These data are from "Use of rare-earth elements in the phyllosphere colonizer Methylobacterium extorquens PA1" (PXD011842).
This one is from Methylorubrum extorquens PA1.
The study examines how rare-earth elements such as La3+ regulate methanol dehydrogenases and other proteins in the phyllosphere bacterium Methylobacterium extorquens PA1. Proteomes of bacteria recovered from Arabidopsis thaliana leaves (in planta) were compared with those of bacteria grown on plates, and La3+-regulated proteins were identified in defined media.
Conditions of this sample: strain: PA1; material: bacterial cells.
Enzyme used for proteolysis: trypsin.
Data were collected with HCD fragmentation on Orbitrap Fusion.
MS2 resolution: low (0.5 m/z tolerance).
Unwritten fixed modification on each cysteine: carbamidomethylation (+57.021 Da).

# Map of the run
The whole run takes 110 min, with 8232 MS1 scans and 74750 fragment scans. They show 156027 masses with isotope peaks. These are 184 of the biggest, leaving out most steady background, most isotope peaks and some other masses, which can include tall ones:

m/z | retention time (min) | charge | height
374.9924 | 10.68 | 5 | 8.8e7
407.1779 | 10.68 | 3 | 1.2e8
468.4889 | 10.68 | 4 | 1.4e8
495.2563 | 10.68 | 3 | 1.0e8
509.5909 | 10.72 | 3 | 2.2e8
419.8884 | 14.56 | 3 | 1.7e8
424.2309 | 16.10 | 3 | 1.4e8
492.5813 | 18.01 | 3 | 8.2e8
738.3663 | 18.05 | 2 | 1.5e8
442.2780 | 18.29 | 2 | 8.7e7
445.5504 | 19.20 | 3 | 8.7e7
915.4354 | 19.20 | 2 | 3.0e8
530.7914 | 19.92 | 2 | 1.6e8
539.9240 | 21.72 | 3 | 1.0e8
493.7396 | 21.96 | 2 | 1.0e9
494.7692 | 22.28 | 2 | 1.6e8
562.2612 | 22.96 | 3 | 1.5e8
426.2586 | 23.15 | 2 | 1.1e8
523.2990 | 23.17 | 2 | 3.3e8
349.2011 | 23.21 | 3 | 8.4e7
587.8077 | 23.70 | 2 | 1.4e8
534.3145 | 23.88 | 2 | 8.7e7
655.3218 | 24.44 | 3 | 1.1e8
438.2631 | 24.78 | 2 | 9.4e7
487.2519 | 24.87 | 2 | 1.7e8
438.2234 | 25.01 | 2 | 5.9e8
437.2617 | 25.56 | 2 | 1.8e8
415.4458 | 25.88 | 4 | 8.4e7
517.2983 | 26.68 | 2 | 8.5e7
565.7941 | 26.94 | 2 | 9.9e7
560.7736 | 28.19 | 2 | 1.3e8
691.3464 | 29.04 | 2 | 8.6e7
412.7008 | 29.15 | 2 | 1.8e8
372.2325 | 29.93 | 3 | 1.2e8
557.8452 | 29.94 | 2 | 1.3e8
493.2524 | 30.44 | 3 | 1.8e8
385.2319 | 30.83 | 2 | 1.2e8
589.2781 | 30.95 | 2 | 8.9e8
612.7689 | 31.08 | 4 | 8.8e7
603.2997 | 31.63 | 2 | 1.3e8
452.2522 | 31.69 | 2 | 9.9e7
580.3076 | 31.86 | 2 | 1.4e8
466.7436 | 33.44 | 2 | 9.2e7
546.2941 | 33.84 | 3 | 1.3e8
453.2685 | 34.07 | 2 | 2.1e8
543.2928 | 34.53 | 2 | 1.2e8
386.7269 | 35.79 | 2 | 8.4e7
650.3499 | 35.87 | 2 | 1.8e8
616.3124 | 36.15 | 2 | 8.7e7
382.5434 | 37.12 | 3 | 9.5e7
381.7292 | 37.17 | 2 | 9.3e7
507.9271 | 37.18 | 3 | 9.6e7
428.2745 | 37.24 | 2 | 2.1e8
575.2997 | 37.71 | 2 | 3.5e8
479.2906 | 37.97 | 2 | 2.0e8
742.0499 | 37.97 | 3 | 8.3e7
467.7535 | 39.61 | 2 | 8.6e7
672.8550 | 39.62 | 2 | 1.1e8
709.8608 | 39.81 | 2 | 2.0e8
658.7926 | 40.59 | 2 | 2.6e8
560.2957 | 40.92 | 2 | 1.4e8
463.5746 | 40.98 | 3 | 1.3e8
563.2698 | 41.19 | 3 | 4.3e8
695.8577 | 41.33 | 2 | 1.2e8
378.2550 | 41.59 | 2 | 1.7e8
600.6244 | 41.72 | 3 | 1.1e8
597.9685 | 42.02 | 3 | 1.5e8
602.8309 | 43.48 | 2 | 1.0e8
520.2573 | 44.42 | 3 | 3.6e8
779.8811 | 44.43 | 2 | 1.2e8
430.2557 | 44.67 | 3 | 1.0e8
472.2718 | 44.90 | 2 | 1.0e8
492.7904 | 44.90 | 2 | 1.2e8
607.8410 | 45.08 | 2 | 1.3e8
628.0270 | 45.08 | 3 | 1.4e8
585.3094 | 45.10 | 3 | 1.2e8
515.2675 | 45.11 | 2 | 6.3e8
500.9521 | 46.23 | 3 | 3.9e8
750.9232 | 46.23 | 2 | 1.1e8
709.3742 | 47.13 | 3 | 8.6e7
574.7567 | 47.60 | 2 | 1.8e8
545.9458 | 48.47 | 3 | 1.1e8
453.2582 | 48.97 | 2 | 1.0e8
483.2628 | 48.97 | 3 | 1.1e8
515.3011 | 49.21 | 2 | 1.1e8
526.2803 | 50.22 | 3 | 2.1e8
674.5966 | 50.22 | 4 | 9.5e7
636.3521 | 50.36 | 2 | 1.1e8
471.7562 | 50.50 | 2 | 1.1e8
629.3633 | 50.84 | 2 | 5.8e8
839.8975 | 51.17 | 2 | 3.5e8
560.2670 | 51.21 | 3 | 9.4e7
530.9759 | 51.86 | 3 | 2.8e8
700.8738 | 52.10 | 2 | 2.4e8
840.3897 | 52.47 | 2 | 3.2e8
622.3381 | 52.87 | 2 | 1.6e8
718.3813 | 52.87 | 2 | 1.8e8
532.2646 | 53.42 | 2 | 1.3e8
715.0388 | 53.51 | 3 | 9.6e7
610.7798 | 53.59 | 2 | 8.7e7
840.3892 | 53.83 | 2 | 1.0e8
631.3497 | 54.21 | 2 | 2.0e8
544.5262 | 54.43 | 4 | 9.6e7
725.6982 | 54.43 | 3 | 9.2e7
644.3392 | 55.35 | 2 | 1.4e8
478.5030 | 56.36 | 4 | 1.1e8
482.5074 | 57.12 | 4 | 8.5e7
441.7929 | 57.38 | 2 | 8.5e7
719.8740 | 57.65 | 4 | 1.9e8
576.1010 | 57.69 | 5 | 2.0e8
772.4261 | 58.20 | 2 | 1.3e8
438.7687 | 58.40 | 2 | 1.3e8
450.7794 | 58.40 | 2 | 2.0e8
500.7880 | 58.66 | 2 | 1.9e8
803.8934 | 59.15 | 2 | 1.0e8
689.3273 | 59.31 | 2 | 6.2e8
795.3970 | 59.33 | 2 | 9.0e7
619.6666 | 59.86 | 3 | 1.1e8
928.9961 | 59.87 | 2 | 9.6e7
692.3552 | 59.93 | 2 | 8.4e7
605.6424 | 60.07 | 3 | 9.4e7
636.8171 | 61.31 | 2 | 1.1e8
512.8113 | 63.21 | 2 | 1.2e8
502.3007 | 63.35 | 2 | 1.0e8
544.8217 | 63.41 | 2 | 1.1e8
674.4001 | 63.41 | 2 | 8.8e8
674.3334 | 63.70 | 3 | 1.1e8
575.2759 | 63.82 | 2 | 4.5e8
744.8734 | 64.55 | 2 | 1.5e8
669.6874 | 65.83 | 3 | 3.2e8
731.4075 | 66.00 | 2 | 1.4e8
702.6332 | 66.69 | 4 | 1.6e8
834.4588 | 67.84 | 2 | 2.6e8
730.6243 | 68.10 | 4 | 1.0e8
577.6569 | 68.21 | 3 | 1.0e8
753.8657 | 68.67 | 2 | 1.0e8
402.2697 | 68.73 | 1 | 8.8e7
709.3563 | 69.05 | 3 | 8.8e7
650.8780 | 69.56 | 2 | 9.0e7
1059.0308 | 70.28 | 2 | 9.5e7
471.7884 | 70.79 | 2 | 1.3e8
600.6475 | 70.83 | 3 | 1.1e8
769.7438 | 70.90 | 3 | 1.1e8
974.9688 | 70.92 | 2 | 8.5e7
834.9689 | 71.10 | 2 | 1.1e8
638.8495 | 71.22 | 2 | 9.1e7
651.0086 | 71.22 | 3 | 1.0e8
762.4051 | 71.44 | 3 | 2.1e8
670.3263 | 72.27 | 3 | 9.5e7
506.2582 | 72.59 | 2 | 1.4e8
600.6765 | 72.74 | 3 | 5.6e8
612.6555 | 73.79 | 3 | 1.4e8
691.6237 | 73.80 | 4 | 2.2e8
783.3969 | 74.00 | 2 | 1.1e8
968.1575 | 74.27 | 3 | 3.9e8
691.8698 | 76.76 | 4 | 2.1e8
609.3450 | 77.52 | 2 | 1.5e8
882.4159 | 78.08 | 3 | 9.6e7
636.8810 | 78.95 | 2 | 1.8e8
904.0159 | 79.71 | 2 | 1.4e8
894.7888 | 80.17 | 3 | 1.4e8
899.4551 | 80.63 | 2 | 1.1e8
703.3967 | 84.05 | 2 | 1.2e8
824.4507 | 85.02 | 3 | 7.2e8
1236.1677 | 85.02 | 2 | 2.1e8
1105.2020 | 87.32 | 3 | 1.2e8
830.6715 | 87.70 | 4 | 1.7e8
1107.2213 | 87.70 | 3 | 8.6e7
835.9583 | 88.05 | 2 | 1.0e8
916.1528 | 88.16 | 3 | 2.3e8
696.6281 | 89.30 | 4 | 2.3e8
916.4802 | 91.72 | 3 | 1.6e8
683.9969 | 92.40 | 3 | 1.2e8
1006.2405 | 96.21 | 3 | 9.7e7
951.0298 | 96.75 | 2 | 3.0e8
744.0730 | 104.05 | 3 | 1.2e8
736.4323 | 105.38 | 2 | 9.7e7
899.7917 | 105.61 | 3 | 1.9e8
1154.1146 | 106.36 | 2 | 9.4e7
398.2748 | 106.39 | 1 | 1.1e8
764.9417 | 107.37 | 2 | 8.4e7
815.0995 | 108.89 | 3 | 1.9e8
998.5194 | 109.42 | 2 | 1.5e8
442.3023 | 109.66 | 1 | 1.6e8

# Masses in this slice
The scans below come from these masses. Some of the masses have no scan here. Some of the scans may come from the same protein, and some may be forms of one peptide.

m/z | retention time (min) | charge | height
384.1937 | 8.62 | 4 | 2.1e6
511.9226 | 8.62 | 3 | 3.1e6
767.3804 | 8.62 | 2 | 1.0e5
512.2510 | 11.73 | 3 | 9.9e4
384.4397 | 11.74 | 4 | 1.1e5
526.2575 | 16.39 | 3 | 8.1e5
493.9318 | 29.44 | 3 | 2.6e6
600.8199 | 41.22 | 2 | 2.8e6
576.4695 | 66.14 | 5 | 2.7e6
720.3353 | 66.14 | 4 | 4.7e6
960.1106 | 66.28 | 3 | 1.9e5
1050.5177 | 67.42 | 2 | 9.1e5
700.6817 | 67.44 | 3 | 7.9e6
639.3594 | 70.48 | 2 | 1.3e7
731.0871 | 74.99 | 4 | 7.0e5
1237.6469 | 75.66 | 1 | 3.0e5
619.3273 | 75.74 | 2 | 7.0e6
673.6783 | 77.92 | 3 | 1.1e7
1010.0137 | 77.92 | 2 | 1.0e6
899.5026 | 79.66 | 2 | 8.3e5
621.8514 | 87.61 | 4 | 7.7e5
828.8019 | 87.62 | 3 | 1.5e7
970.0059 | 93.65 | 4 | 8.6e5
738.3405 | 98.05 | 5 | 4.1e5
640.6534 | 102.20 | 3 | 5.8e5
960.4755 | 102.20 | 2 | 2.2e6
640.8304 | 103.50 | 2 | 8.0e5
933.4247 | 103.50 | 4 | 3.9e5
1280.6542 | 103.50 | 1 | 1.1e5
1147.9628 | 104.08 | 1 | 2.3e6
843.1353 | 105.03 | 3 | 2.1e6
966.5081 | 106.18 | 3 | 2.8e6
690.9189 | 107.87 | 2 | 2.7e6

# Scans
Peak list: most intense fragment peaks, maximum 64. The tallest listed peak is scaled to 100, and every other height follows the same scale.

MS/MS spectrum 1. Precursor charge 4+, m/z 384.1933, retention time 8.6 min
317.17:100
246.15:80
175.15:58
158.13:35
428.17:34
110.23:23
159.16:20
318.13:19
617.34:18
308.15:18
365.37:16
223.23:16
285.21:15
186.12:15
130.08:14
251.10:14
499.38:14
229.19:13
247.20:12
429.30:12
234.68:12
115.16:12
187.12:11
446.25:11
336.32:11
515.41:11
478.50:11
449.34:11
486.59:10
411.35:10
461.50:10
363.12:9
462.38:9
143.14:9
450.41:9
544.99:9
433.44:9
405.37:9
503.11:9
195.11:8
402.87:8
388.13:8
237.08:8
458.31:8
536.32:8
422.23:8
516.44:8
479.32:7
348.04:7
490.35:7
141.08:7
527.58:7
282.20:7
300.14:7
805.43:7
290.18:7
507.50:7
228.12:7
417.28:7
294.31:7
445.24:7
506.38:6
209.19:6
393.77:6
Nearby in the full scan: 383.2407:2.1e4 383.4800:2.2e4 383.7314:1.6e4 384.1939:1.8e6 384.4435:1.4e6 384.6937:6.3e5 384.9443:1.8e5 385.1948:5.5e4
Likeliest peptide: NAVHIGHSTGGGEAAR [very strong, 99%]
What each peak is: 175.15 [y(1)], 246.15 [y(2)], 317.17 [y(3)], 446.25 [y(4)], 617.34 [y(7)], 805.43 [y(9)], 186.12 [b(2)], 285.21 [b(3)], 422.23 [b(4)], 365.37 [b(7)^2], 544.99 [b(12)^2], 228.12 [y(2)-H2O], 229.19 [y(2)-NH3], 158.13 [a(2)], 110.23 [immonium H]

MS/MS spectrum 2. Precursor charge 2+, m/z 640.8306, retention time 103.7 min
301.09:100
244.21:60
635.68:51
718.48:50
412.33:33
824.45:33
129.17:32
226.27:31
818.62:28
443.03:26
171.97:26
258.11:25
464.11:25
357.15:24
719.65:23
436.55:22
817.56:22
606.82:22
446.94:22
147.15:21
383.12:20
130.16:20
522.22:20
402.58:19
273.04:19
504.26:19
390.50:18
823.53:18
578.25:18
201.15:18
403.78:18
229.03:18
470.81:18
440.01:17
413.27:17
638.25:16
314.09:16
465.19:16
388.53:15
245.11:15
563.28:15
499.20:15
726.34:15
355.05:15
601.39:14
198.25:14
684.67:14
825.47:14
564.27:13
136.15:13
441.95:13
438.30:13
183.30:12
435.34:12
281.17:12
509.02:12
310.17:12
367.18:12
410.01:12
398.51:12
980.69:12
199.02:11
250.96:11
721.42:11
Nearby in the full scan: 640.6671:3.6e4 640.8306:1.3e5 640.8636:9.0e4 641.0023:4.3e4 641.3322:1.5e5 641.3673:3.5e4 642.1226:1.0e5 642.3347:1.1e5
Likeliest peptide: [Carbamyl]-GAEYVVDFLPK [strong, 90%]
What each peak is: 147.15 [y(1)], 244.21 [y(2)], 357.15 [y(3)], 504.26 [y(4)], 310.17 [y(5)^2], 718.48 [y(6)], 817.56 [y(7)], 980.69 [y(8)], 171.97 [b(2)], 301.09 [b(3)], 464.11 [b(4)], 563.28 [b(5)], 129.17 [y(1)-H2O], 226.27 [y(2)-H2O], 601.39 [y(5)-H2O], 273.04 [a(3)], 136.15 [immonium Y], 719.65 [y(6) M+1]

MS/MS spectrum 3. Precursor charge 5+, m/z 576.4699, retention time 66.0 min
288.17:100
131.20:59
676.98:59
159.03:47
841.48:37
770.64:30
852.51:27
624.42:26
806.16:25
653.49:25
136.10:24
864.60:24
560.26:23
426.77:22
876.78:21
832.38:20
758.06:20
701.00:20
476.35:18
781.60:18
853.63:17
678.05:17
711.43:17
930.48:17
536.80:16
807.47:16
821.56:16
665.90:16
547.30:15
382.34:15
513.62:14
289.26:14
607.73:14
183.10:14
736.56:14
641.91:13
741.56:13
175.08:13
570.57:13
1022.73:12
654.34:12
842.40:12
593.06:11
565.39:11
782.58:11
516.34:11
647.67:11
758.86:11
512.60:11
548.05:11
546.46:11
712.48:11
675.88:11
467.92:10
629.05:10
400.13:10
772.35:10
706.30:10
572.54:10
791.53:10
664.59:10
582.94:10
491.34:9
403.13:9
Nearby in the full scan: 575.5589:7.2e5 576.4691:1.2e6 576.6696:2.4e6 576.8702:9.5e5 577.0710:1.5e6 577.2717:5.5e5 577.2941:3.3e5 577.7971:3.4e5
Likeliest peptide: SAQVSEGHDMDHYAADAAAVAQHLDLR [very strong, 99%]
What each peak is: 175.08 [y(1)], 288.17 [y(2)], 403.13 [y(3)], 516.34 [y(4)], 653.49 [y(5)], 781.60 [y(6)], 852.51 [y(7)], 1022.73 [y(9)], 675.88 [y(13)^2], 711.43 [y(14)^2], 159.03 [b(2)], 131.20 [a(2)], 136.10 [immonium Y], 654.34 [y(5) M+1], 782.58 [y(6) M+1], 853.63 [y(7) M+1]

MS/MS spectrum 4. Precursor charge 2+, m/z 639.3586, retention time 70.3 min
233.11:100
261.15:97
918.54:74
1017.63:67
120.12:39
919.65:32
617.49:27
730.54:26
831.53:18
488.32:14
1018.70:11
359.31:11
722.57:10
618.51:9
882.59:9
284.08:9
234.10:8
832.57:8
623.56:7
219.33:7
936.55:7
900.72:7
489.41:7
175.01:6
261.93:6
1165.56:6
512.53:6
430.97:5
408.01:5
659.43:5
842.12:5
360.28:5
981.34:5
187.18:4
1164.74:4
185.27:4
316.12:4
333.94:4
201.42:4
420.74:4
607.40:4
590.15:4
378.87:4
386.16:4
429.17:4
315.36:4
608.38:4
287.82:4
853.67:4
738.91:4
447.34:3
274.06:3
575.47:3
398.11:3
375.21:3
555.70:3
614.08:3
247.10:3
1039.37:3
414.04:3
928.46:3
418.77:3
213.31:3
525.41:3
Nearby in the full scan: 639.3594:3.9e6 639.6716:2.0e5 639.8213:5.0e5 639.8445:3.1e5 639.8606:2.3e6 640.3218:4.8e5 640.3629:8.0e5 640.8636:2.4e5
Likeliest peptide: IFVSTIEEAIR [very strong, 99%]
What each peak is: 359.31 [y(3)], 488.32 [y(4)], 617.49 [y(5)], 730.54 [y(6)], 831.53 [y(7)], 918.54 [y(8)], 1017.63 [y(9)], 1164.74 [y(10)], 261.15 [b(2)], 360.28 [b(3)], 447.34 [b(4)], 233.11 [a(2)], 120.12 [immonium F], 618.51 [y(5) M+1], 832.57 [y(7) M+1], 919.65 [y(8) M+1], 1018.70 [y(9) M+1]

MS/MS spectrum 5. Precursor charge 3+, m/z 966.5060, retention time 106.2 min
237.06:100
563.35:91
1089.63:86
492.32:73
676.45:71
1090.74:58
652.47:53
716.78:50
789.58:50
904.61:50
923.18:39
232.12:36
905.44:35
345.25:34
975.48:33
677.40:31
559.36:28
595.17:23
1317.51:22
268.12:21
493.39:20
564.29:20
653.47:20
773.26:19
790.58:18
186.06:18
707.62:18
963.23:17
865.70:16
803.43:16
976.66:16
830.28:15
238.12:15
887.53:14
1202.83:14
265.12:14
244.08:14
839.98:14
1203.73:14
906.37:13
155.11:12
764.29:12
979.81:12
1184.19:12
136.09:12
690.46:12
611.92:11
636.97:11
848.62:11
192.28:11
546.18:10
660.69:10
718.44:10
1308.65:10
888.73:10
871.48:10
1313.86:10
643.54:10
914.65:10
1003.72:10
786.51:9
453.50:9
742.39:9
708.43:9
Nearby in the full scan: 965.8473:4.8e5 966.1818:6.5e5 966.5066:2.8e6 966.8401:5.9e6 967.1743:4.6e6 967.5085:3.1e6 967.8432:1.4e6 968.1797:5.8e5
Likeliest peptide: TYPGLPHGMLTVNADQLNADILAFIRG [strong, 90%]
What each peak is: 232.12 [y(2)], 345.25 [y(3)], 492.32 [y(4)], 563.35 [y(5)], 676.45 [y(6)], 789.58 [y(7)], 904.61 [y(8)], 975.48 [y(9)], 1089.63 [y(10)], 1202.83 [y(11)], 865.70 [y(16)^2], 1317.51 [y(25)^2], 265.12 [b(2)], 848.62 [b(16)^2], 887.53 [y(8)-NH3], 237.06 [a(2)], 136.09 [immonium Y], 493.39 [y(4) M+1], 564.29 [y(5) M+1], 677.40 [y(6) M+1], 790.58 [y(7) M+1], 888.73 [y(8)-NH3 M+1], 905.44 [y(8) M+1], 976.66 [y(9) M+1], 1090.74 [y(10) M+1]

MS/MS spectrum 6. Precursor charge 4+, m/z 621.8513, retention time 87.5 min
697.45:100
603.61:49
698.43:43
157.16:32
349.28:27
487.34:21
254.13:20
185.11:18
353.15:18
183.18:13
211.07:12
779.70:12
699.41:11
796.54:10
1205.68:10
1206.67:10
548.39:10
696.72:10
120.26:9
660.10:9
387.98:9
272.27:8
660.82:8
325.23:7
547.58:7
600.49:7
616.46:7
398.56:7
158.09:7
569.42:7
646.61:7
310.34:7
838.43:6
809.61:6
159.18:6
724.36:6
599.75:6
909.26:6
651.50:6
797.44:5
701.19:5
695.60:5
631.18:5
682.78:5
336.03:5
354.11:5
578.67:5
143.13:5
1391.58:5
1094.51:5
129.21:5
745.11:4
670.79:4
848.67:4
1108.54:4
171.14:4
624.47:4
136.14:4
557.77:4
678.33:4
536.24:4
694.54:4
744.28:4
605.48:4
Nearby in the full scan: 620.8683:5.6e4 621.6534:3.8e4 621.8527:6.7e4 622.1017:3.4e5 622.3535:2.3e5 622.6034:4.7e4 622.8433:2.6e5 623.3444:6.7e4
Likeliest peptide: AISVPTLVLHGEDDQIVPIVAAAR [very strong, 99%]
What each peak is: 487.34 [y(5)], 697.45 [y(7)], 349.28 [y(7)^2], 796.54 [y(8)], 185.11 [b(2)], 272.27 [b(3)], 569.42 [b(6)], 724.36 [b(14)^2], 254.13 [b(3)-H2O], 353.15 [b(4)-H2O], 779.70 [b(15)-H2O^2], 157.16 [a(2) or y(1)-H2O], 354.11 [b(4)-H2O M+1], 698.43 [y(7) M+1], 797.44 [y(8) M+1]

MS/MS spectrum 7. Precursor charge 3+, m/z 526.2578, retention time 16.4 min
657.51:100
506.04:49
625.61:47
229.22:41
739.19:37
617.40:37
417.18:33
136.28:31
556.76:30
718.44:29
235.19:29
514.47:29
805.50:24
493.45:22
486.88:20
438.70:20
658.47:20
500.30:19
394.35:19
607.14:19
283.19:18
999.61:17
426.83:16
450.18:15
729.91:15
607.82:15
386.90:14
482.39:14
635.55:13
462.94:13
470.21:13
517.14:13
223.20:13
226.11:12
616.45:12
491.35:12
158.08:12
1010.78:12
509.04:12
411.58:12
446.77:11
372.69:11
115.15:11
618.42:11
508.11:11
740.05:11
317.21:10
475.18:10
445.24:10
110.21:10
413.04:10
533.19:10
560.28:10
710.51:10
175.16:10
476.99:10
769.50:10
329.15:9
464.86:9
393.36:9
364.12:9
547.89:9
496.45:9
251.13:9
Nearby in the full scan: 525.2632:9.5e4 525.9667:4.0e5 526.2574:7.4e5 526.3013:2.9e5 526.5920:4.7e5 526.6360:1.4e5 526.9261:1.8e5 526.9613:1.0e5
Relative to scan 1, this peptide measures about 43.01 Da heavier. Shared peaks include that scan's y(1), y(3), y(7) and y(9). Shifted by that mass, divided by the ion's charge: scan 1's b(2) to 229.22, b(7)^2 to 386.90.
Likeliest peptide: [Carbamyl]-NAVHIGHSTGGGEAAR [strong, 85%]
What each peak is: 175.16 [y(1)], 317.21 [y(3)], 560.28 [y(6)], 617.40 [y(7)], 718.44 [y(8)], 805.50 [y(9)], 625.61 [y(13)^2], 710.51 [y(15)^2], 158.08 [b(1)], 229.22 [b(2)], 635.55 [b(6)], 386.90 [b(7)^2], 657.51 [b(14)-H2O^2], 500.30 [y(11)^2 or b(10)-H2O^2], 999.61 [y(11) or b(10)-H2O], 110.21 [immonium H]

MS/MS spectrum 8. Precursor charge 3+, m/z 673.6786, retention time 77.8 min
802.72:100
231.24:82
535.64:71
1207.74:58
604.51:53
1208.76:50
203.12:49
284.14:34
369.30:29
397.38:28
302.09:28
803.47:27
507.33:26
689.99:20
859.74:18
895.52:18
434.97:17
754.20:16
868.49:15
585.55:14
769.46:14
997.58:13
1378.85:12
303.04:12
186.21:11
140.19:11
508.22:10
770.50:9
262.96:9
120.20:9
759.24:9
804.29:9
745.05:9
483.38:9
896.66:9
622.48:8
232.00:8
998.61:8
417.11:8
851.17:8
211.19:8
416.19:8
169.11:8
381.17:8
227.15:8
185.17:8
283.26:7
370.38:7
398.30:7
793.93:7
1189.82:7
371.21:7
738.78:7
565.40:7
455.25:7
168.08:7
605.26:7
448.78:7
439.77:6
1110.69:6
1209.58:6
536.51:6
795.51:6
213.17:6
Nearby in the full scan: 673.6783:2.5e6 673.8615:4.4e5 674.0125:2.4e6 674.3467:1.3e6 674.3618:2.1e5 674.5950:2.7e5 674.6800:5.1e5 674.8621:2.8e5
Likeliest peptide: TEANPEGLPIEVFDGFRK [very strong, 99%]
What each peak is: 507.33 [y(4)], 622.48 [y(5)], 769.46 [y(6)], 868.49 [y(7)], 997.58 [y(8)], 1110.69 [y(9)], 1207.74 [y(10)], 604.51 [y(10)^2], 754.20 [y(13)^2], 802.72 [y(14)^2], 535.64 [y(14)^3], 859.74 [y(15)^2], 231.24 [b(2)], 302.09 [b(3)], 416.19 [b(4)], 455.25 [b(9)^2], 745.05 [y(13)-H2O^2], 213.17 [b(2)-H2O], 284.14 [b(3)-H2O], 795.51 [b(8)-NH3], 203.12 [a(2)], 434.97 [y(7)^2 or y(11)-H2O^3], 120.20 [immonium F], 508.22 [y(4) M+1], 998.61 [y(8) M+1], 1208.76 [y(10) M+1]

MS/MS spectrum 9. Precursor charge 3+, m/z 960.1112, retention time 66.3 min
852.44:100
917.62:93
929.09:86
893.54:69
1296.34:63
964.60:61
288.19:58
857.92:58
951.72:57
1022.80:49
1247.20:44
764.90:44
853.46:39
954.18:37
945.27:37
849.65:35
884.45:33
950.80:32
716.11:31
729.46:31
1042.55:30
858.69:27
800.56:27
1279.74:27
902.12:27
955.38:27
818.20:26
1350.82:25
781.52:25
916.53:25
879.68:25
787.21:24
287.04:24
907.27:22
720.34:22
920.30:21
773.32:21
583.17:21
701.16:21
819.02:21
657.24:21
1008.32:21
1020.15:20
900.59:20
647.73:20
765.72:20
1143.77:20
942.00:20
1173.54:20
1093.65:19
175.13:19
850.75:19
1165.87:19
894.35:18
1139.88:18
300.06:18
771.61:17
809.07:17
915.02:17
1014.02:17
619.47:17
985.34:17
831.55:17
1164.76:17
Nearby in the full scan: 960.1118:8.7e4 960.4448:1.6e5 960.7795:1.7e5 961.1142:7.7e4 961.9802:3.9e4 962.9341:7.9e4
Same neutral mass as scan 3, at another charge and at about the same time. The peaks in common include scan 3's y(1), y(2), y(6), y(7) and y(9).
Likeliest peptide: SAQVSEGHDMDHYAADAAAVAQHLDLR [very strong, 99%]
What each peak is: 175.13 [y(1)], 288.19 [y(2)], 781.52 [y(6)], 852.44 [y(7)], 951.72 [y(8)], 1022.80 [y(9)], 1093.65 [y(10)], 1164.76 [y(11)], 583.17 [y(11)^2], 1279.74 [y(12)], 1350.82 [y(13)], 1247.20 [y(23)^2], 287.04 [b(3)], 1042.55 [b(10)], 729.46 [b(13)^2], 764.90 [b(14)^2], 800.56 [b(15)^2], 857.92 [b(16)^2], 893.54 [b(17)^2], 929.09 [b(18)^2], 964.60 [b(19)^2], 1014.02 [b(20)^2], 1296.34 [b(25)^2], 720.34 [b(13)-H2O^2], 884.45 [b(17)-H2O^2], 954.18 [prec-H2O^3], 853.46 [y(7) M+1]

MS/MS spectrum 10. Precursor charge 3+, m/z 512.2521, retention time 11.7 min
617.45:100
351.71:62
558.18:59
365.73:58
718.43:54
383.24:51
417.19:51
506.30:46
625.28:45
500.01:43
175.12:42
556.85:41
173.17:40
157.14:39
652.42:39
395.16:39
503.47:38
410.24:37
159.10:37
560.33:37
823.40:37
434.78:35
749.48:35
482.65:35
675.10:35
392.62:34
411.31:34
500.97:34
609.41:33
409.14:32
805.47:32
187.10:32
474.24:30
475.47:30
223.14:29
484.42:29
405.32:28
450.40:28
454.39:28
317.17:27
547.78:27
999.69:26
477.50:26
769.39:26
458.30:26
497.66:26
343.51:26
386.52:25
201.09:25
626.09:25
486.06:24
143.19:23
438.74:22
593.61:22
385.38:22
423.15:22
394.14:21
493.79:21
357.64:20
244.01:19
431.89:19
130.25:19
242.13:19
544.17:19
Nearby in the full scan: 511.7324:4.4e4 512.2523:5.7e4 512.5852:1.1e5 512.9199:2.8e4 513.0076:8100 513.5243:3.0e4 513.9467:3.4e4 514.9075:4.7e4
Against scan 1, the neutral mass is about 0.99 Da heavier. The peaks in common include that scan's y(1), y(3), y(7) and y(9).
Likeliest peptide: N[Deamidated]AVHIGHSTGGGEAAR [very strong, 98%]
What each peak is: 175.12 [y(1)], 317.17 [y(3)], 503.47 [y(5)], 560.33 [y(6)], 617.45 [y(7)], 718.43 [y(8)], 805.47 [y(9)], 999.69 [y(11)], 556.85 [y(12)^2], 625.28 [y(13)^2], 675.10 [y(14)^2], 474.24 [y(15)^3], 187.10 [b(2)], 423.15 [b(4)], 409.14 [b(8)^2], 454.39 [b(15)^3], 157.14 [y(1)-H2O], 405.32 [b(4)-H2O], 159.10 [a(2)], 506.30 [prec-H2O^3]

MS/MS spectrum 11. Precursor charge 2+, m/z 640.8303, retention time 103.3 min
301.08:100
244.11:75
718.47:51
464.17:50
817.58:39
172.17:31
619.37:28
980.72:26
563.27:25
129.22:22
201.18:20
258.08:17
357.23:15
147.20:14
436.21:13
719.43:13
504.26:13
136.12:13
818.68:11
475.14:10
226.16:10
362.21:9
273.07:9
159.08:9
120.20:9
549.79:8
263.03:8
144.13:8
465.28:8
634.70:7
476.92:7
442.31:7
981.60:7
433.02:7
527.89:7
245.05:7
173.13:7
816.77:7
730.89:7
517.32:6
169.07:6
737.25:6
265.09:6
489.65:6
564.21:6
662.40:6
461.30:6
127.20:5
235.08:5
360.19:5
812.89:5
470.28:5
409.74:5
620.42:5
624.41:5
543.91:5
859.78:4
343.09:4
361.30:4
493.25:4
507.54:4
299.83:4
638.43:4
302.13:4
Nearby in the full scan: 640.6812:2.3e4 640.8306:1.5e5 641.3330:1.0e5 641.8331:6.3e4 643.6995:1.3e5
Same precursor as scan 2 and at about the same time. Shared peaks include scan 2's b(5), y(1), y(2), y(3), y(4), y(6), y(7) and y(8).
Likeliest peptide: [Carbamyl]-GAEYVVDFLPK [strong, 90%]
What each peak is: 147.20 [y(1)], 244.11 [y(2)], 357.23 [y(3)], 504.26 [y(4)], 619.37 [y(5)], 718.47 [y(6)], 817.58 [y(7)], 980.72 [y(8)], 172.17 [b(2)], 301.08 [b(3)], 464.17 [b(4)], 563.27 [b(5)], 662.40 [b(6)], 129.22 [y(1)-H2O], 226.16 [y(2)-H2O], 144.13 [a(2)], 273.07 [a(3)], 436.21 [a(4)], 120.20 [immonium F], 136.12 [immonium Y], 465.28 [b(4) M+1], 564.21 [b(5) M+1], 620.42 [y(5) M+1], 719.43 [y(6) M+1], 818.68 [y(7) M+1], 981.60 [y(8) M+1]

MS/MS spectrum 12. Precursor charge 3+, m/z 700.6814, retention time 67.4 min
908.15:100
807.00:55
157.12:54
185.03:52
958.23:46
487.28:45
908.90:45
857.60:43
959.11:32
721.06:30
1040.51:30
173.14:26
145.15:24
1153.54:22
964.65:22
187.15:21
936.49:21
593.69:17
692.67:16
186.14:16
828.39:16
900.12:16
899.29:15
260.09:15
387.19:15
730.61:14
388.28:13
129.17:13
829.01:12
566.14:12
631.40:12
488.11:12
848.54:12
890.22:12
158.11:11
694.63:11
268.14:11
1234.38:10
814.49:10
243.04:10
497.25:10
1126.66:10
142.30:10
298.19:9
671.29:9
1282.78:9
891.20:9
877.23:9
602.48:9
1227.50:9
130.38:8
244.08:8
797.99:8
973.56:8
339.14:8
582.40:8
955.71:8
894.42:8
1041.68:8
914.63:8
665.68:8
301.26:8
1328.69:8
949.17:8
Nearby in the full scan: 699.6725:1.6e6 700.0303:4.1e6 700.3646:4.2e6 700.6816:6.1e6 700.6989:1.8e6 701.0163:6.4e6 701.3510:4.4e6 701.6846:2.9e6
Likeliest peptide: ATITTGDGTEIFYKDWGPK [very strong, 99%]
What each peak is: 301.26 [y(3)], 487.28 [y(4)], 1040.51 [y(8)], 1153.54 [y(9)], 1282.78 [y(10)], 692.67 [y(11)^2], 721.06 [y(12)^2], 807.00 [y(14)^2], 857.60 [y(15)^2], 908.15 [y(16)^2], 964.65 [y(17)^2], 173.14 [b(2)], 387.19 [b(4)], 129.17 [y(1)-H2O], 797.99 [y(14)-H2O^2], 848.54 [y(15)-H2O^2], 268.14 [b(3)-H2O], 145.15 [a(2)], 694.63 [prec-H2O^3], 488.11 [y(4) M+1], 1041.68 [y(8) M+1]

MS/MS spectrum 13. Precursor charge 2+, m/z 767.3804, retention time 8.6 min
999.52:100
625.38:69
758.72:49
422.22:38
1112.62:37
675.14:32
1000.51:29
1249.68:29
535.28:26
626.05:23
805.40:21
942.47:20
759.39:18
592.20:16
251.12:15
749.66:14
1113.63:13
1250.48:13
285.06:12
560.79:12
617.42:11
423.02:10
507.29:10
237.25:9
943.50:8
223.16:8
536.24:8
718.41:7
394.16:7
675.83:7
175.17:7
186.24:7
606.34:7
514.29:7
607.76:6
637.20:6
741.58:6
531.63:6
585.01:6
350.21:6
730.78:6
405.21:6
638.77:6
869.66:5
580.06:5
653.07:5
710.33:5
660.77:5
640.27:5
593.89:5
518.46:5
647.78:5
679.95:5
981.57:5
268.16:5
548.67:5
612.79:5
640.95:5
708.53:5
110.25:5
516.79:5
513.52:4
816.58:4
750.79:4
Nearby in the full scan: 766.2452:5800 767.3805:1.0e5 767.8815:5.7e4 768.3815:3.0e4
The same neutral mass as scan 1, at another charge and at about the same time. The peaks in common include that scan's b(2), b(3), b(4), y(1), y(7) and y(9).
Likeliest peptide: NAVHIGHSTGGGEAAR [very strong, 99%]
What each peak is: 175.17 [y(1)], 617.42 [y(7)], 718.41 [y(8)], 805.40 [y(9)], 942.47 [y(10)], 999.52 [y(11)], 1112.62 [y(12)], 1249.68 [y(13)], 625.38 [y(13)^2], 675.14 [y(14)^2], 710.33 [y(15)^2], 186.24 [b(2)], 285.06 [b(3)], 422.22 [b(4)], 535.28 [b(5)], 592.20 [b(6)], 816.58 [b(8)], 981.57 [y(11)-H2O], 268.16 [b(3)-NH3], 405.21 [b(4)-NH3], 507.29 [a(5)], 758.72 [prec-H2O^2], 536.24 [b(5) M+1], 943.50 [y(10) M+1], 1000.51 [y(11) M+1], 1113.63 [y(12) M+1], 1250.48 [y(13) M+1]

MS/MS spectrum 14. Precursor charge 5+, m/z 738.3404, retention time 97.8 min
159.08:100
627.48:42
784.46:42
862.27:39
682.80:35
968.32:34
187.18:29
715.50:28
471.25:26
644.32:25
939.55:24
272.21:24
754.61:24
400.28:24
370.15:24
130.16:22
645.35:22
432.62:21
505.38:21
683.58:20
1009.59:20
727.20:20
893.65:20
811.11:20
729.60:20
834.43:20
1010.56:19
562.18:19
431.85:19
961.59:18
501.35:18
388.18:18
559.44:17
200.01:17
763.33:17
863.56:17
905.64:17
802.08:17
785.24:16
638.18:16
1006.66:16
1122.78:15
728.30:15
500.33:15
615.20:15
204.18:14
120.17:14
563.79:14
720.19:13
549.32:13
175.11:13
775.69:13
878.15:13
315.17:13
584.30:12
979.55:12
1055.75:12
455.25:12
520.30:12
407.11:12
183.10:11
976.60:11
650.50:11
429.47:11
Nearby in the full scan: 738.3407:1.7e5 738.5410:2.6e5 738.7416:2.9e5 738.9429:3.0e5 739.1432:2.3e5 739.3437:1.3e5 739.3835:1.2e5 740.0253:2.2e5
Likeliest peptide: DAQPIMFHHGWPLSSDDWDAQMLFFAHQGFR [strong, 90%]
What each peak is: 175.11 [y(1)], 644.32 [y(5)], 715.50 [y(6)], 862.27 [y(7)], 431.85 [y(7)^2], 1009.59 [y(8)], 505.38 [y(8)^2], 1122.78 [y(9)], 627.48 [y(10)^2], 187.18 [b(2)], 315.17 [b(3)], 968.32 [b(17)^2], 120.17 [immonium F], 159.08 [immonium W]

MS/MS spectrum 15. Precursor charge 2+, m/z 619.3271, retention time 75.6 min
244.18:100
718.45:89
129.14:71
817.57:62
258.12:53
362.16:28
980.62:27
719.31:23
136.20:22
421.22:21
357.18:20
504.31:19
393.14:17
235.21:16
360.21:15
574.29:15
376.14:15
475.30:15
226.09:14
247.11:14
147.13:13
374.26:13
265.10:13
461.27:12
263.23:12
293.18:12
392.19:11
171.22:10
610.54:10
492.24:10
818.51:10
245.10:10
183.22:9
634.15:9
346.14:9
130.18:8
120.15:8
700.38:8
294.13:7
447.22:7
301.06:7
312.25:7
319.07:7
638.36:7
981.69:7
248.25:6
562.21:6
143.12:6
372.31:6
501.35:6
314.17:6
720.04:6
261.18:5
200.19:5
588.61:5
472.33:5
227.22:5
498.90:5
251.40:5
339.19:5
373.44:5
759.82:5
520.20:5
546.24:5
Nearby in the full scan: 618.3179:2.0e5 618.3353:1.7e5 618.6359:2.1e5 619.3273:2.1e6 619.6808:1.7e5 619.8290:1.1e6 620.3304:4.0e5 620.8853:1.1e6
Against scan 11, the neutral mass is about 43.01 Da lighter. Recurring here: that scan's y(1), y(2), y(3), y(4), y(6), y(7) and y(8). Moved by the same mass: that scan's b(2) to 129.14, b(3) to 258.12, b(4) to 421.22, b(5) to 520.20.
Likeliest peptide: GAEYVVDFLPK [very strong, 99%]
What each peak is: 147.13 [y(1)], 244.18 [y(2)], 357.18 [y(3)], 504.31 [y(4)], 718.45 [y(6)], 817.57 [y(7)], 980.62 [y(8)], 129.14 [b(2)], 258.12 [b(3)], 421.22 [b(4)], 520.20 [b(5)], 226.09 [y(2)-H2O], 339.19 [y(3)-H2O], 700.38 [y(6)-H2O], 393.14 [a(4)], 492.24 [a(5)], 610.54 [prec-H2O^2], 120.15 [immonium F], 136.20 [immonium Y], 719.31 [y(6) M+1], 818.51 [y(7) M+1], 981.69 [y(8) M+1]

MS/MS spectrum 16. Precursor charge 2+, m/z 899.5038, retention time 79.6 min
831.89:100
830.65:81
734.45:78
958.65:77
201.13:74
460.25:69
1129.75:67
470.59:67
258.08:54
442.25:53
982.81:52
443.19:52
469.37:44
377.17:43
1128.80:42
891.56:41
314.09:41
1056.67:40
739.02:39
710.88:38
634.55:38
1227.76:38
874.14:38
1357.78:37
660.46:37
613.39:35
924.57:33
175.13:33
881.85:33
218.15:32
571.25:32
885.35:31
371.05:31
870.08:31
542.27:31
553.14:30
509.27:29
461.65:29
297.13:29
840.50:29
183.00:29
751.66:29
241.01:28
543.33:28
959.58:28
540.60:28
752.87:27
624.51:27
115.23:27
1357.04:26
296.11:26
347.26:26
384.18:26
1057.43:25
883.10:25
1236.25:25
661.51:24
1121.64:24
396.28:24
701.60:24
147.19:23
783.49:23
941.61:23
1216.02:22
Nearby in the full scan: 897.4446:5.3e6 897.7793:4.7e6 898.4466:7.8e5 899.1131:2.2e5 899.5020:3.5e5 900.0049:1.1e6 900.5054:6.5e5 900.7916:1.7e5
Likeliest peptide: EALQEVGLQGITVIEAK [very strong, 99%]
What each peak is: 147.19 [y(1)], 218.15 [y(2)], 347.26 [y(3)], 460.25 [y(4)], 660.46 [y(6)], 830.65 [y(8)], 958.65 [y(9)], 1128.80 [y(11)], 1227.76 [y(12)], 1357.04 [y(13)], 201.13 [b(2)], 314.09 [b(3)], 442.25 [b(4)], 571.25 [b(5)], 840.50 [b(8)], 941.61 [y(9)-NH3], 183.00 [b(2)-H2O], 296.11 [b(3)-H2O], 553.14 [b(5)-H2O], 1121.64 [b(11)-NH3], 959.58 [y(9) M+1]

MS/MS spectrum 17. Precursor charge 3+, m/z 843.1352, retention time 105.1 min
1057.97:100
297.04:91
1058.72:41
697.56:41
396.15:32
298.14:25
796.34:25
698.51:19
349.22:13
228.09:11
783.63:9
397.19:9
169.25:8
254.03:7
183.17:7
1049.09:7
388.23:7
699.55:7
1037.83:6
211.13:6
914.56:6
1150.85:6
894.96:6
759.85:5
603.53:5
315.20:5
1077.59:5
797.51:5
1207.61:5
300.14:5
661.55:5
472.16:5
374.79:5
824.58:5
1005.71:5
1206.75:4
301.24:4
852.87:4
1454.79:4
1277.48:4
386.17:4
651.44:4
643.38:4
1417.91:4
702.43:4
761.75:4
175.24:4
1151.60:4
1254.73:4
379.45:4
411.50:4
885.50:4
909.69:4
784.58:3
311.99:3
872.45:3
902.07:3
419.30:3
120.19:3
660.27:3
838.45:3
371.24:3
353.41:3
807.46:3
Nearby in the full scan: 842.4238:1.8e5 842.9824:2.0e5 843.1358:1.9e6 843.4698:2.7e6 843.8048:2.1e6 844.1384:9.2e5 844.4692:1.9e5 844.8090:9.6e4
Compared with scan 6, the neutral mass is about 43.01 Da heavier. The peaks in common include scan 6's y(7) and y(7)^2. Moved by the same mass: that scan's b(2) to 228.09, b(3) to 315.20.
Likeliest peptide: [Carbamyl]-AISVPTLVLHGEDDQIVPIVAAAR [strong, 85%]
What each peak is: 175.24 [y(1)], 388.23 [y(4)], 697.56 [y(7)], 349.22 [y(7)^2], 1037.83 [y(10)], 902.07 [y(17)^2], 1057.97 [y(20)^2], 1150.85 [y(22)^2], 228.09 [b(2)], 315.20 [b(3)], 824.58 [b(8)], 300.14 [y(3)-NH3], 371.24 [y(4)-NH3], 297.04 [b(3)-H2O], 396.15 [b(4)-H2O], 796.34 [y(8) or y(15)^2], 397.19 [b(4)-H2O M+1], 698.51 [y(7) M+1]

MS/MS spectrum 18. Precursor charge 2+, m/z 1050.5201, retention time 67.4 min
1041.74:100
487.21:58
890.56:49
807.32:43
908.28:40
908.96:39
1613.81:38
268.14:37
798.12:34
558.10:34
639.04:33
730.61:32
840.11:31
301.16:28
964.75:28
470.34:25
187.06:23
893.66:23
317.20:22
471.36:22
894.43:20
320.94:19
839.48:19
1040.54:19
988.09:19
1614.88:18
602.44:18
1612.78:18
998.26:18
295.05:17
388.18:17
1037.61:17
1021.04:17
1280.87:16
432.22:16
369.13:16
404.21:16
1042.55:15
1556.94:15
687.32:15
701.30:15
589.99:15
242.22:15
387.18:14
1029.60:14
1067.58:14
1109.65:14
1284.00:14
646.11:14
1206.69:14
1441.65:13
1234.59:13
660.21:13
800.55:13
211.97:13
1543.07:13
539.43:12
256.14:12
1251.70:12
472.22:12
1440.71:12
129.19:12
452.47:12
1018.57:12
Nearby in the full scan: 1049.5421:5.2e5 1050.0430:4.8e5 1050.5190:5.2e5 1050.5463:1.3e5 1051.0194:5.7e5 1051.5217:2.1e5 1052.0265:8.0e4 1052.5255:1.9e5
The same neutral mass as scan 12, at another charge and at about the same time. Recurring here: that scan's b(4), y(3), y(4), y(8), y(16)^2 and y(17)^2.
Likeliest peptide: ATITTGDGTEIFYKDWGPK [very strong, 99%]
What each peak is: 301.16 [y(3)], 487.21 [y(4)], 602.44 [y(5)], 730.61 [y(6)], 893.66 [y(7)], 1040.54 [y(8)], 1440.71 [y(12)], 1612.78 [y(14)], 908.28 [y(16)^2], 964.75 [y(17)^2], 387.18 [b(4)], 660.21 [b(7)], 1613.81 [b(15)], 129.19 [y(1)-H2O], 798.12 [y(14)-H2O^2], 268.14 [b(3)-H2O], 369.13 [b(4)-H2O], 800.55 [b(9)-H2O], 470.34 [b(5)-H2O or y(4)-NH3], 807.32 [y(14)^2 or b(15)^2], 1041.74 [prec-H2O^2], 1441.65 [y(12) M+1], 1614.88 [b(15) M+1]

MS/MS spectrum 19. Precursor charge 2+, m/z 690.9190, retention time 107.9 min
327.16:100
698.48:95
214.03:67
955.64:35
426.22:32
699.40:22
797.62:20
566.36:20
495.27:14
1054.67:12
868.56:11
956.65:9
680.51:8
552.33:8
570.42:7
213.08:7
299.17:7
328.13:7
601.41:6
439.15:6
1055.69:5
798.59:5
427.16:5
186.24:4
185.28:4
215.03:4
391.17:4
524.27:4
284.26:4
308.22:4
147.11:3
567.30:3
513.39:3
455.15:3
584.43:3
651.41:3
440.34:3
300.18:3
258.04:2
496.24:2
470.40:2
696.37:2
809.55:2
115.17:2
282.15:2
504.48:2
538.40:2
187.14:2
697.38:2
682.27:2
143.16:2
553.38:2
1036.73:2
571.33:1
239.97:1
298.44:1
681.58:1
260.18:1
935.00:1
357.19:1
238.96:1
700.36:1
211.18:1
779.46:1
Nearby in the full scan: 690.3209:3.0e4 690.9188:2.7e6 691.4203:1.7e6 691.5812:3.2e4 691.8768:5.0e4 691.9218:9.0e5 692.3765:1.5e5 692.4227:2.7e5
Likeliest peptide: [Carbamyl]-AVLVSAVPPLMLK [strong, 90%]
What each peak is: 147.11 [y(1)], 260.18 [y(2)], 391.17 [y(3)], 601.41 [y(5)], 698.48 [y(6)], 797.62 [y(7)], 868.56 [y(8)], 955.64 [y(9)], 1054.67 [y(10)], 214.03 [b(2)], 327.16 [b(3)], 426.22 [b(4)], 513.39 [b(5)], 680.51 [y(6)-H2O], 495.27 [b(5)-H2O], 566.36 [b(6)-H2O], 186.24 [a(2)], 299.17 [a(3)], 427.16 [b(4) M+1], 496.24 [b(5)-H2O M+1], 567.30 [b(6)-H2O M+1], 681.58 [y(6)-H2O M+1], 699.40 [y(6) M+1], 798.59 [y(7) M+1], 956.65 [y(9) M+1], 1055.69 [y(10) M+1]

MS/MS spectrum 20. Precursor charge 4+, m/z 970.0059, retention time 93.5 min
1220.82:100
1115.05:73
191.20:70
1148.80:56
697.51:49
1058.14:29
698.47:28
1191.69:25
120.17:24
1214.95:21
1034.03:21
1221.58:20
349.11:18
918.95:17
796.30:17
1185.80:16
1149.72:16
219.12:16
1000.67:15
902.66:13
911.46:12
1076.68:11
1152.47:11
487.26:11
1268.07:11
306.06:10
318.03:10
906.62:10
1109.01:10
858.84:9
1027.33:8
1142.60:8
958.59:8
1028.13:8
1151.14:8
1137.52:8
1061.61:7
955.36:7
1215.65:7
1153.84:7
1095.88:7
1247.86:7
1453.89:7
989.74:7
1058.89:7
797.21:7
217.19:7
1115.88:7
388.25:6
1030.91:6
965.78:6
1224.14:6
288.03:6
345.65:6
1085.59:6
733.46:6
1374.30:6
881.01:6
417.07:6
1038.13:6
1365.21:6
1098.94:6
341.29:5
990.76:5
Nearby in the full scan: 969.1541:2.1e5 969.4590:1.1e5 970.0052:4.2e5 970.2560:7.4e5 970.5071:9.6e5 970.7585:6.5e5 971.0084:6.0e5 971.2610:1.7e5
Compared with scan 6, the neutral mass is about 1392.62 Da heavier. Recurring here: scan 6's y(5), y(7) and y(7)^2.
Likeliest peptide: AFSETDQTEDLRAISVPTLVLHGEDDQIVPIVAAAR [very strong, 99%]
What each peak is: 388.25 [y(4)], 487.26 [y(5)], 697.51 [y(7)], 349.11 [y(7)^2], 1152.47 [y(11)], 1453.89 [y(14)], 958.59 [y(18)^2], 881.01 [y(25)^3], 918.95 [y(26)^3], 1076.68 [y(30)^3], 1115.05 [y(31)^3], 1191.69 [y(33)^3], 219.12 [b(2)], 306.06 [b(3)], 1038.13 [b(19)^2], 288.03 [b(3)-H2O], 417.07 [b(4)-H2O], 191.20 [a(2)], 796.30 [y(8) or y(15)^2], 965.78 [prec-H2O^4], 120.17 [immonium F], 698.47 [y(7) M+1]

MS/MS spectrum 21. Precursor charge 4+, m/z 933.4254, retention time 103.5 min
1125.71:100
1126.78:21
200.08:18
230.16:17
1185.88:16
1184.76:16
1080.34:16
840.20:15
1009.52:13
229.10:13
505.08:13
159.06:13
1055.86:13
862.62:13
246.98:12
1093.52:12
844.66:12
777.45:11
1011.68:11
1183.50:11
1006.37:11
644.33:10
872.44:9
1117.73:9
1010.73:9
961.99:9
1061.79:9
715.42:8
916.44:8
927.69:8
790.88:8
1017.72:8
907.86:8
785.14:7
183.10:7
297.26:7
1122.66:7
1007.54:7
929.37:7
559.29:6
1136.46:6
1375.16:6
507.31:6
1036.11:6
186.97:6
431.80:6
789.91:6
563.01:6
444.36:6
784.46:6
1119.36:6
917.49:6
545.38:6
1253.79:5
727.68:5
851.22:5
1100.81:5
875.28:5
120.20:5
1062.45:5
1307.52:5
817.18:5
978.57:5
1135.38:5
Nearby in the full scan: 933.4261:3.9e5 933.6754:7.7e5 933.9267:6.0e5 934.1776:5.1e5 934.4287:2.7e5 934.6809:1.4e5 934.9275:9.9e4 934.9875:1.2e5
Compared with scan 14, the neutral mass is about 43.01 Da heavier. Shared peaks include that scan's y(5), y(6), y(7), y(7)^2, y(8) and y(9). Shifted by that mass: scan 14's b(2) to 230.16.
Likeliest peptide: [Carbamyl]-DAQPIMFHHGWPLSSDDWDAQMLFFAHQGFR [moderate, 80%]
What each peak is: 507.31 [y(4)], 644.33 [y(5)], 715.42 [y(6)], 862.62 [y(7)], 431.80 [y(7)^2], 1009.52 [y(8)], 1122.66 [y(9)], 1036.11 [y(17)^2], 1184.76 [y(20)^2], 1011.68 [y(25)^3], 230.16 [b(2)], 1006.37 [b(25)^3], 120.20 [immonium F]

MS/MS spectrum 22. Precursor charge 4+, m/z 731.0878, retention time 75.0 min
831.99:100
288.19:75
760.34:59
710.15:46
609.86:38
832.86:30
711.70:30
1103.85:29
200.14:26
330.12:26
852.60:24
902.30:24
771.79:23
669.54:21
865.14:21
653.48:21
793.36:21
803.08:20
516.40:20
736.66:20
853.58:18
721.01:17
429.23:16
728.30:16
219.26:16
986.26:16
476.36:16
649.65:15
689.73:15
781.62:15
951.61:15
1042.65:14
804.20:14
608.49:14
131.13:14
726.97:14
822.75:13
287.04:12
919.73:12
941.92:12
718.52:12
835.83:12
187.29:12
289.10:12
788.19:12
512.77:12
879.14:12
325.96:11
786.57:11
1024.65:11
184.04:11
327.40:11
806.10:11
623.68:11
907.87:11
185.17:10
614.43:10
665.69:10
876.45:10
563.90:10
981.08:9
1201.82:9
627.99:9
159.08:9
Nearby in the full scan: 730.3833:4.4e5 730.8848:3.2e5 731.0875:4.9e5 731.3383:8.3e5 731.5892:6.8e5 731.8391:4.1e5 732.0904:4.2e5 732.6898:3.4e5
Against scan 3, this peptide measures about 43.01 Da heavier. Shared peaks include that scan's y(2), y(5), y(6), y(7) and y(14)^2.
Likeliest peptide: [Carbamyl]-SAQVSEGHDMDHYAADAAAVAQHLDLR [moderate, 80%]
What each peak is: 288.19 [y(2)], 653.48 [y(5)], 327.40 [y(5)^2], 781.62 [y(6)], 852.60 [y(7)], 951.61 [y(8)], 476.36 [y(8)^2], 711.70 [y(14)^2], 793.36 [y(15)^2], 831.99 [y(23)^3], 865.14 [y(24)^3], 131.13 [b(1)], 330.12 [b(3)], 429.23 [b(4)], 669.54 [b(12)^2], 786.57 [b(14)^2], 986.26 [b(19)^2], 516.40 [y(4) or b(5)], 803.08 [y(22)^3 or b(23)^3], 726.97 [prec-H2O^4]

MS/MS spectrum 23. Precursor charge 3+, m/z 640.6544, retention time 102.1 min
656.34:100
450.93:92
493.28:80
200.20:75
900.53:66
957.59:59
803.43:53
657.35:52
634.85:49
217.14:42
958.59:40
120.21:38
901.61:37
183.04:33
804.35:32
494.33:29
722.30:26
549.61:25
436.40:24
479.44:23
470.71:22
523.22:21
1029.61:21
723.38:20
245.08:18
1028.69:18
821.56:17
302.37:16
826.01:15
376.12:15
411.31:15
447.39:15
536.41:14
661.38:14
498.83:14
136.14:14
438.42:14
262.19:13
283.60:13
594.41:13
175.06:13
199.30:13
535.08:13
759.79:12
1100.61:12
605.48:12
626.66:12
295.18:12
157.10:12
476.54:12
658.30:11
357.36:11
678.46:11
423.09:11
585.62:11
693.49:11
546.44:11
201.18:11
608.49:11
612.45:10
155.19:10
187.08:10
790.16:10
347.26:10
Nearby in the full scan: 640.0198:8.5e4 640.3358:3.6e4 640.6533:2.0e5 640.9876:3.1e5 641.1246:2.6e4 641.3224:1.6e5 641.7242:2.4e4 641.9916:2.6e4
Likeliest peptide: AQFFLDVAAGPFYGFNR [very strong, 99%]
What each peak is: 175.06 [y(1)], 436.40 [y(3)], 493.28 [y(4)], 656.34 [y(5)], 803.43 [y(6)], 900.53 [y(7)], 450.93 [y(7)^2], 957.59 [y(8)], 479.44 [y(8)^2], 1028.69 [y(9)], 200.20 [b(2)], 347.26 [b(3)], 722.30 [b(6)], 821.56 [b(7)], 634.85 [prec-H2O^3], 120.21 [immonium F], 136.14 [immonium Y], 804.35 [y(6) M+1], 901.61 [y(7) M+1], 958.59 [y(8) M+1]

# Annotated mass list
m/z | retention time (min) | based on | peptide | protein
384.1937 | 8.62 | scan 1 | NAVHIGHSTGGGEAAR | Non-heme haloperoxidase (A0A2N9AMF4)
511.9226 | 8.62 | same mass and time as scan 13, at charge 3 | NAVHIGHSTGGGEAAR | Non-heme haloperoxidase (A0A2N9AMF4)
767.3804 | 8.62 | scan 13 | NAVHIGHSTGGGEAAR | Non-heme haloperoxidase (A0A2N9AMF4)
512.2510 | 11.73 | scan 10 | N[Deamidated]AVHIGHSTGGGEAAR | Non-heme haloperoxidase (A0A2N9AMF4)
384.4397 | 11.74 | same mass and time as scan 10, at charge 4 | N[Deamidated]AVHIGHSTGGGEAAR | Non-heme haloperoxidase (A0A2N9AMF4)
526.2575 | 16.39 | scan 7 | [Carbamyl]-NAVHIGHSTGGGEAAR | Non-heme haloperoxidase (A0A2N9AMF4)
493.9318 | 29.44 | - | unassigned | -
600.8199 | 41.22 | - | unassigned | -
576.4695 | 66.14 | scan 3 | SAQVSEGHDMDHYAADAAAVAQHLDLR | Non-heme haloperoxidase (A0A2N9AMF4)
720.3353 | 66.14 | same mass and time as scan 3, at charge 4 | SAQVSEGHDMDHYAADAAAVAQHLDLR | Non-heme haloperoxidase (A0A2N9AMF4)
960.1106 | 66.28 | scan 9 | SAQVSEGHDMDHYAADAAAVAQHLDLR | Non-heme haloperoxidase (A0A2N9AMF4)
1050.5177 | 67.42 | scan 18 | ATITTGDGTEIFYKDWGPK | Non-heme haloperoxidase (A0A2N9AMF4)
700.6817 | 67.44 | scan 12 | ATITTGDGTEIFYKDWGPK | Non-heme haloperoxidase (A0A2N9AMF4)
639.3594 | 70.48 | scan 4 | IFVSTIEEAIR | Nitrogen regulatory protein P-II (B7KNQ2)
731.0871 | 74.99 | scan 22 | [Carbamyl]-SAQVSEGHDMDHYAADAAAVAQHLDLR (uncertain) | Non-heme haloperoxidase (A0A2N9AMF4), if the peptide is right
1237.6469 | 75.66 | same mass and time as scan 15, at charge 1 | GAEYVVDFLPK | Nitrogen regulatory protein P-II (B7KNQ2)
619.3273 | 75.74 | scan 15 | GAEYVVDFLPK | Nitrogen regulatory protein P-II (B7KNQ2)
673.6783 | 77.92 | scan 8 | TEANPEGLPIEVFDGFRK | Non-heme haloperoxidase (A0A2N9AMF4)
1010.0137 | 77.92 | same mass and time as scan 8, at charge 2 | TEANPEGLPIEVFDGFRK | Non-heme haloperoxidase (A0A2N9AMF4)
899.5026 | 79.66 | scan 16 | EALQEVGLQGITVIEAK | Nitrogen regulatory protein P-II (B7KNQ2)
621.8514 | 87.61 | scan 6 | AISVPTLVLHGEDDQIVPIVAAAR | Non-heme haloperoxidase (A0A2N9AMF4)
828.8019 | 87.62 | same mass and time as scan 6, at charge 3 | AISVPTLVLHGEDDQIVPIVAAAR | Non-heme haloperoxidase (A0A2N9AMF4)
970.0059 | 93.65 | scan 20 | AFSETDQTEDLRAISVPTLVLHGEDDQIVPIVAAAR | Non-heme haloperoxidase (A0A2N9AMF4)
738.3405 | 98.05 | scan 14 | DAQPIMFHHGWPLSSDDWDAQMLFFAHQGFR | Non-heme haloperoxidase (A0A2N9AMF4)
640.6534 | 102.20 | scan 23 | AQFFLDVAAGPFYGFNR | Non-heme haloperoxidase (A0A2N9AMF4)
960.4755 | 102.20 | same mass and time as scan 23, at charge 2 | AQFFLDVAAGPFYGFNR | Non-heme haloperoxidase (A0A2N9AMF4)
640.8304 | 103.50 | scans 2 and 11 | [Carbamyl]-GAEYVVDFLPK | Nitrogen regulatory protein P-II (B7KNQ2)
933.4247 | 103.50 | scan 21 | [Carbamyl]-DAQPIMFHHGWPLSSDDWDAQMLFFAHQGFR (uncertain) | Non-heme haloperoxidase (A0A2N9AMF4), if the peptide is right
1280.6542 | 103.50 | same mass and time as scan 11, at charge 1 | [Carbamyl]-GAEYVVDFLPK | Nitrogen regulatory protein P-II (B7KNQ2)
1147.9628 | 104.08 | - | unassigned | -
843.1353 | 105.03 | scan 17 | [Carbamyl]-AISVPTLVLHGEDDQIVPIVAAAR | Non-heme haloperoxidase (A0A2N9AMF4)
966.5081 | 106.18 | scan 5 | TYPGLPHGMLTVNADQLNADILAFIRG | Non-heme haloperoxidase (A0A2N9AMF4)
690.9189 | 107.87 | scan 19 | [Carbamyl]-AVLVSAVPPLMLK | Non-heme haloperoxidase (A0A2N9AMF4)

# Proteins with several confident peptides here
- Scans 1, 3, 5, 6, 7, 8, 9, 10, 12, 13, 14, 17, 18, 19, 20 and 23: 10 peptides of Non-heme haloperoxidase (TK0001_1926, A0A2N9AMF4, Methylorubrum extorquens). These scans cover residues 2-51, 63-105, 120-150, 157-173, 204-239 and 252-278 of its 278 residues. Scans 21 and 22 may belong here too.
- Scans 2, 4, 11, 15 and 16: 3 peptides of Nitrogen regulatory protein P-II (Mchl_2651, B7KNQ2, Methylorubrum extorquens). These scans cover residues 18-34, 48-58 and 91-101 of its 112 residues.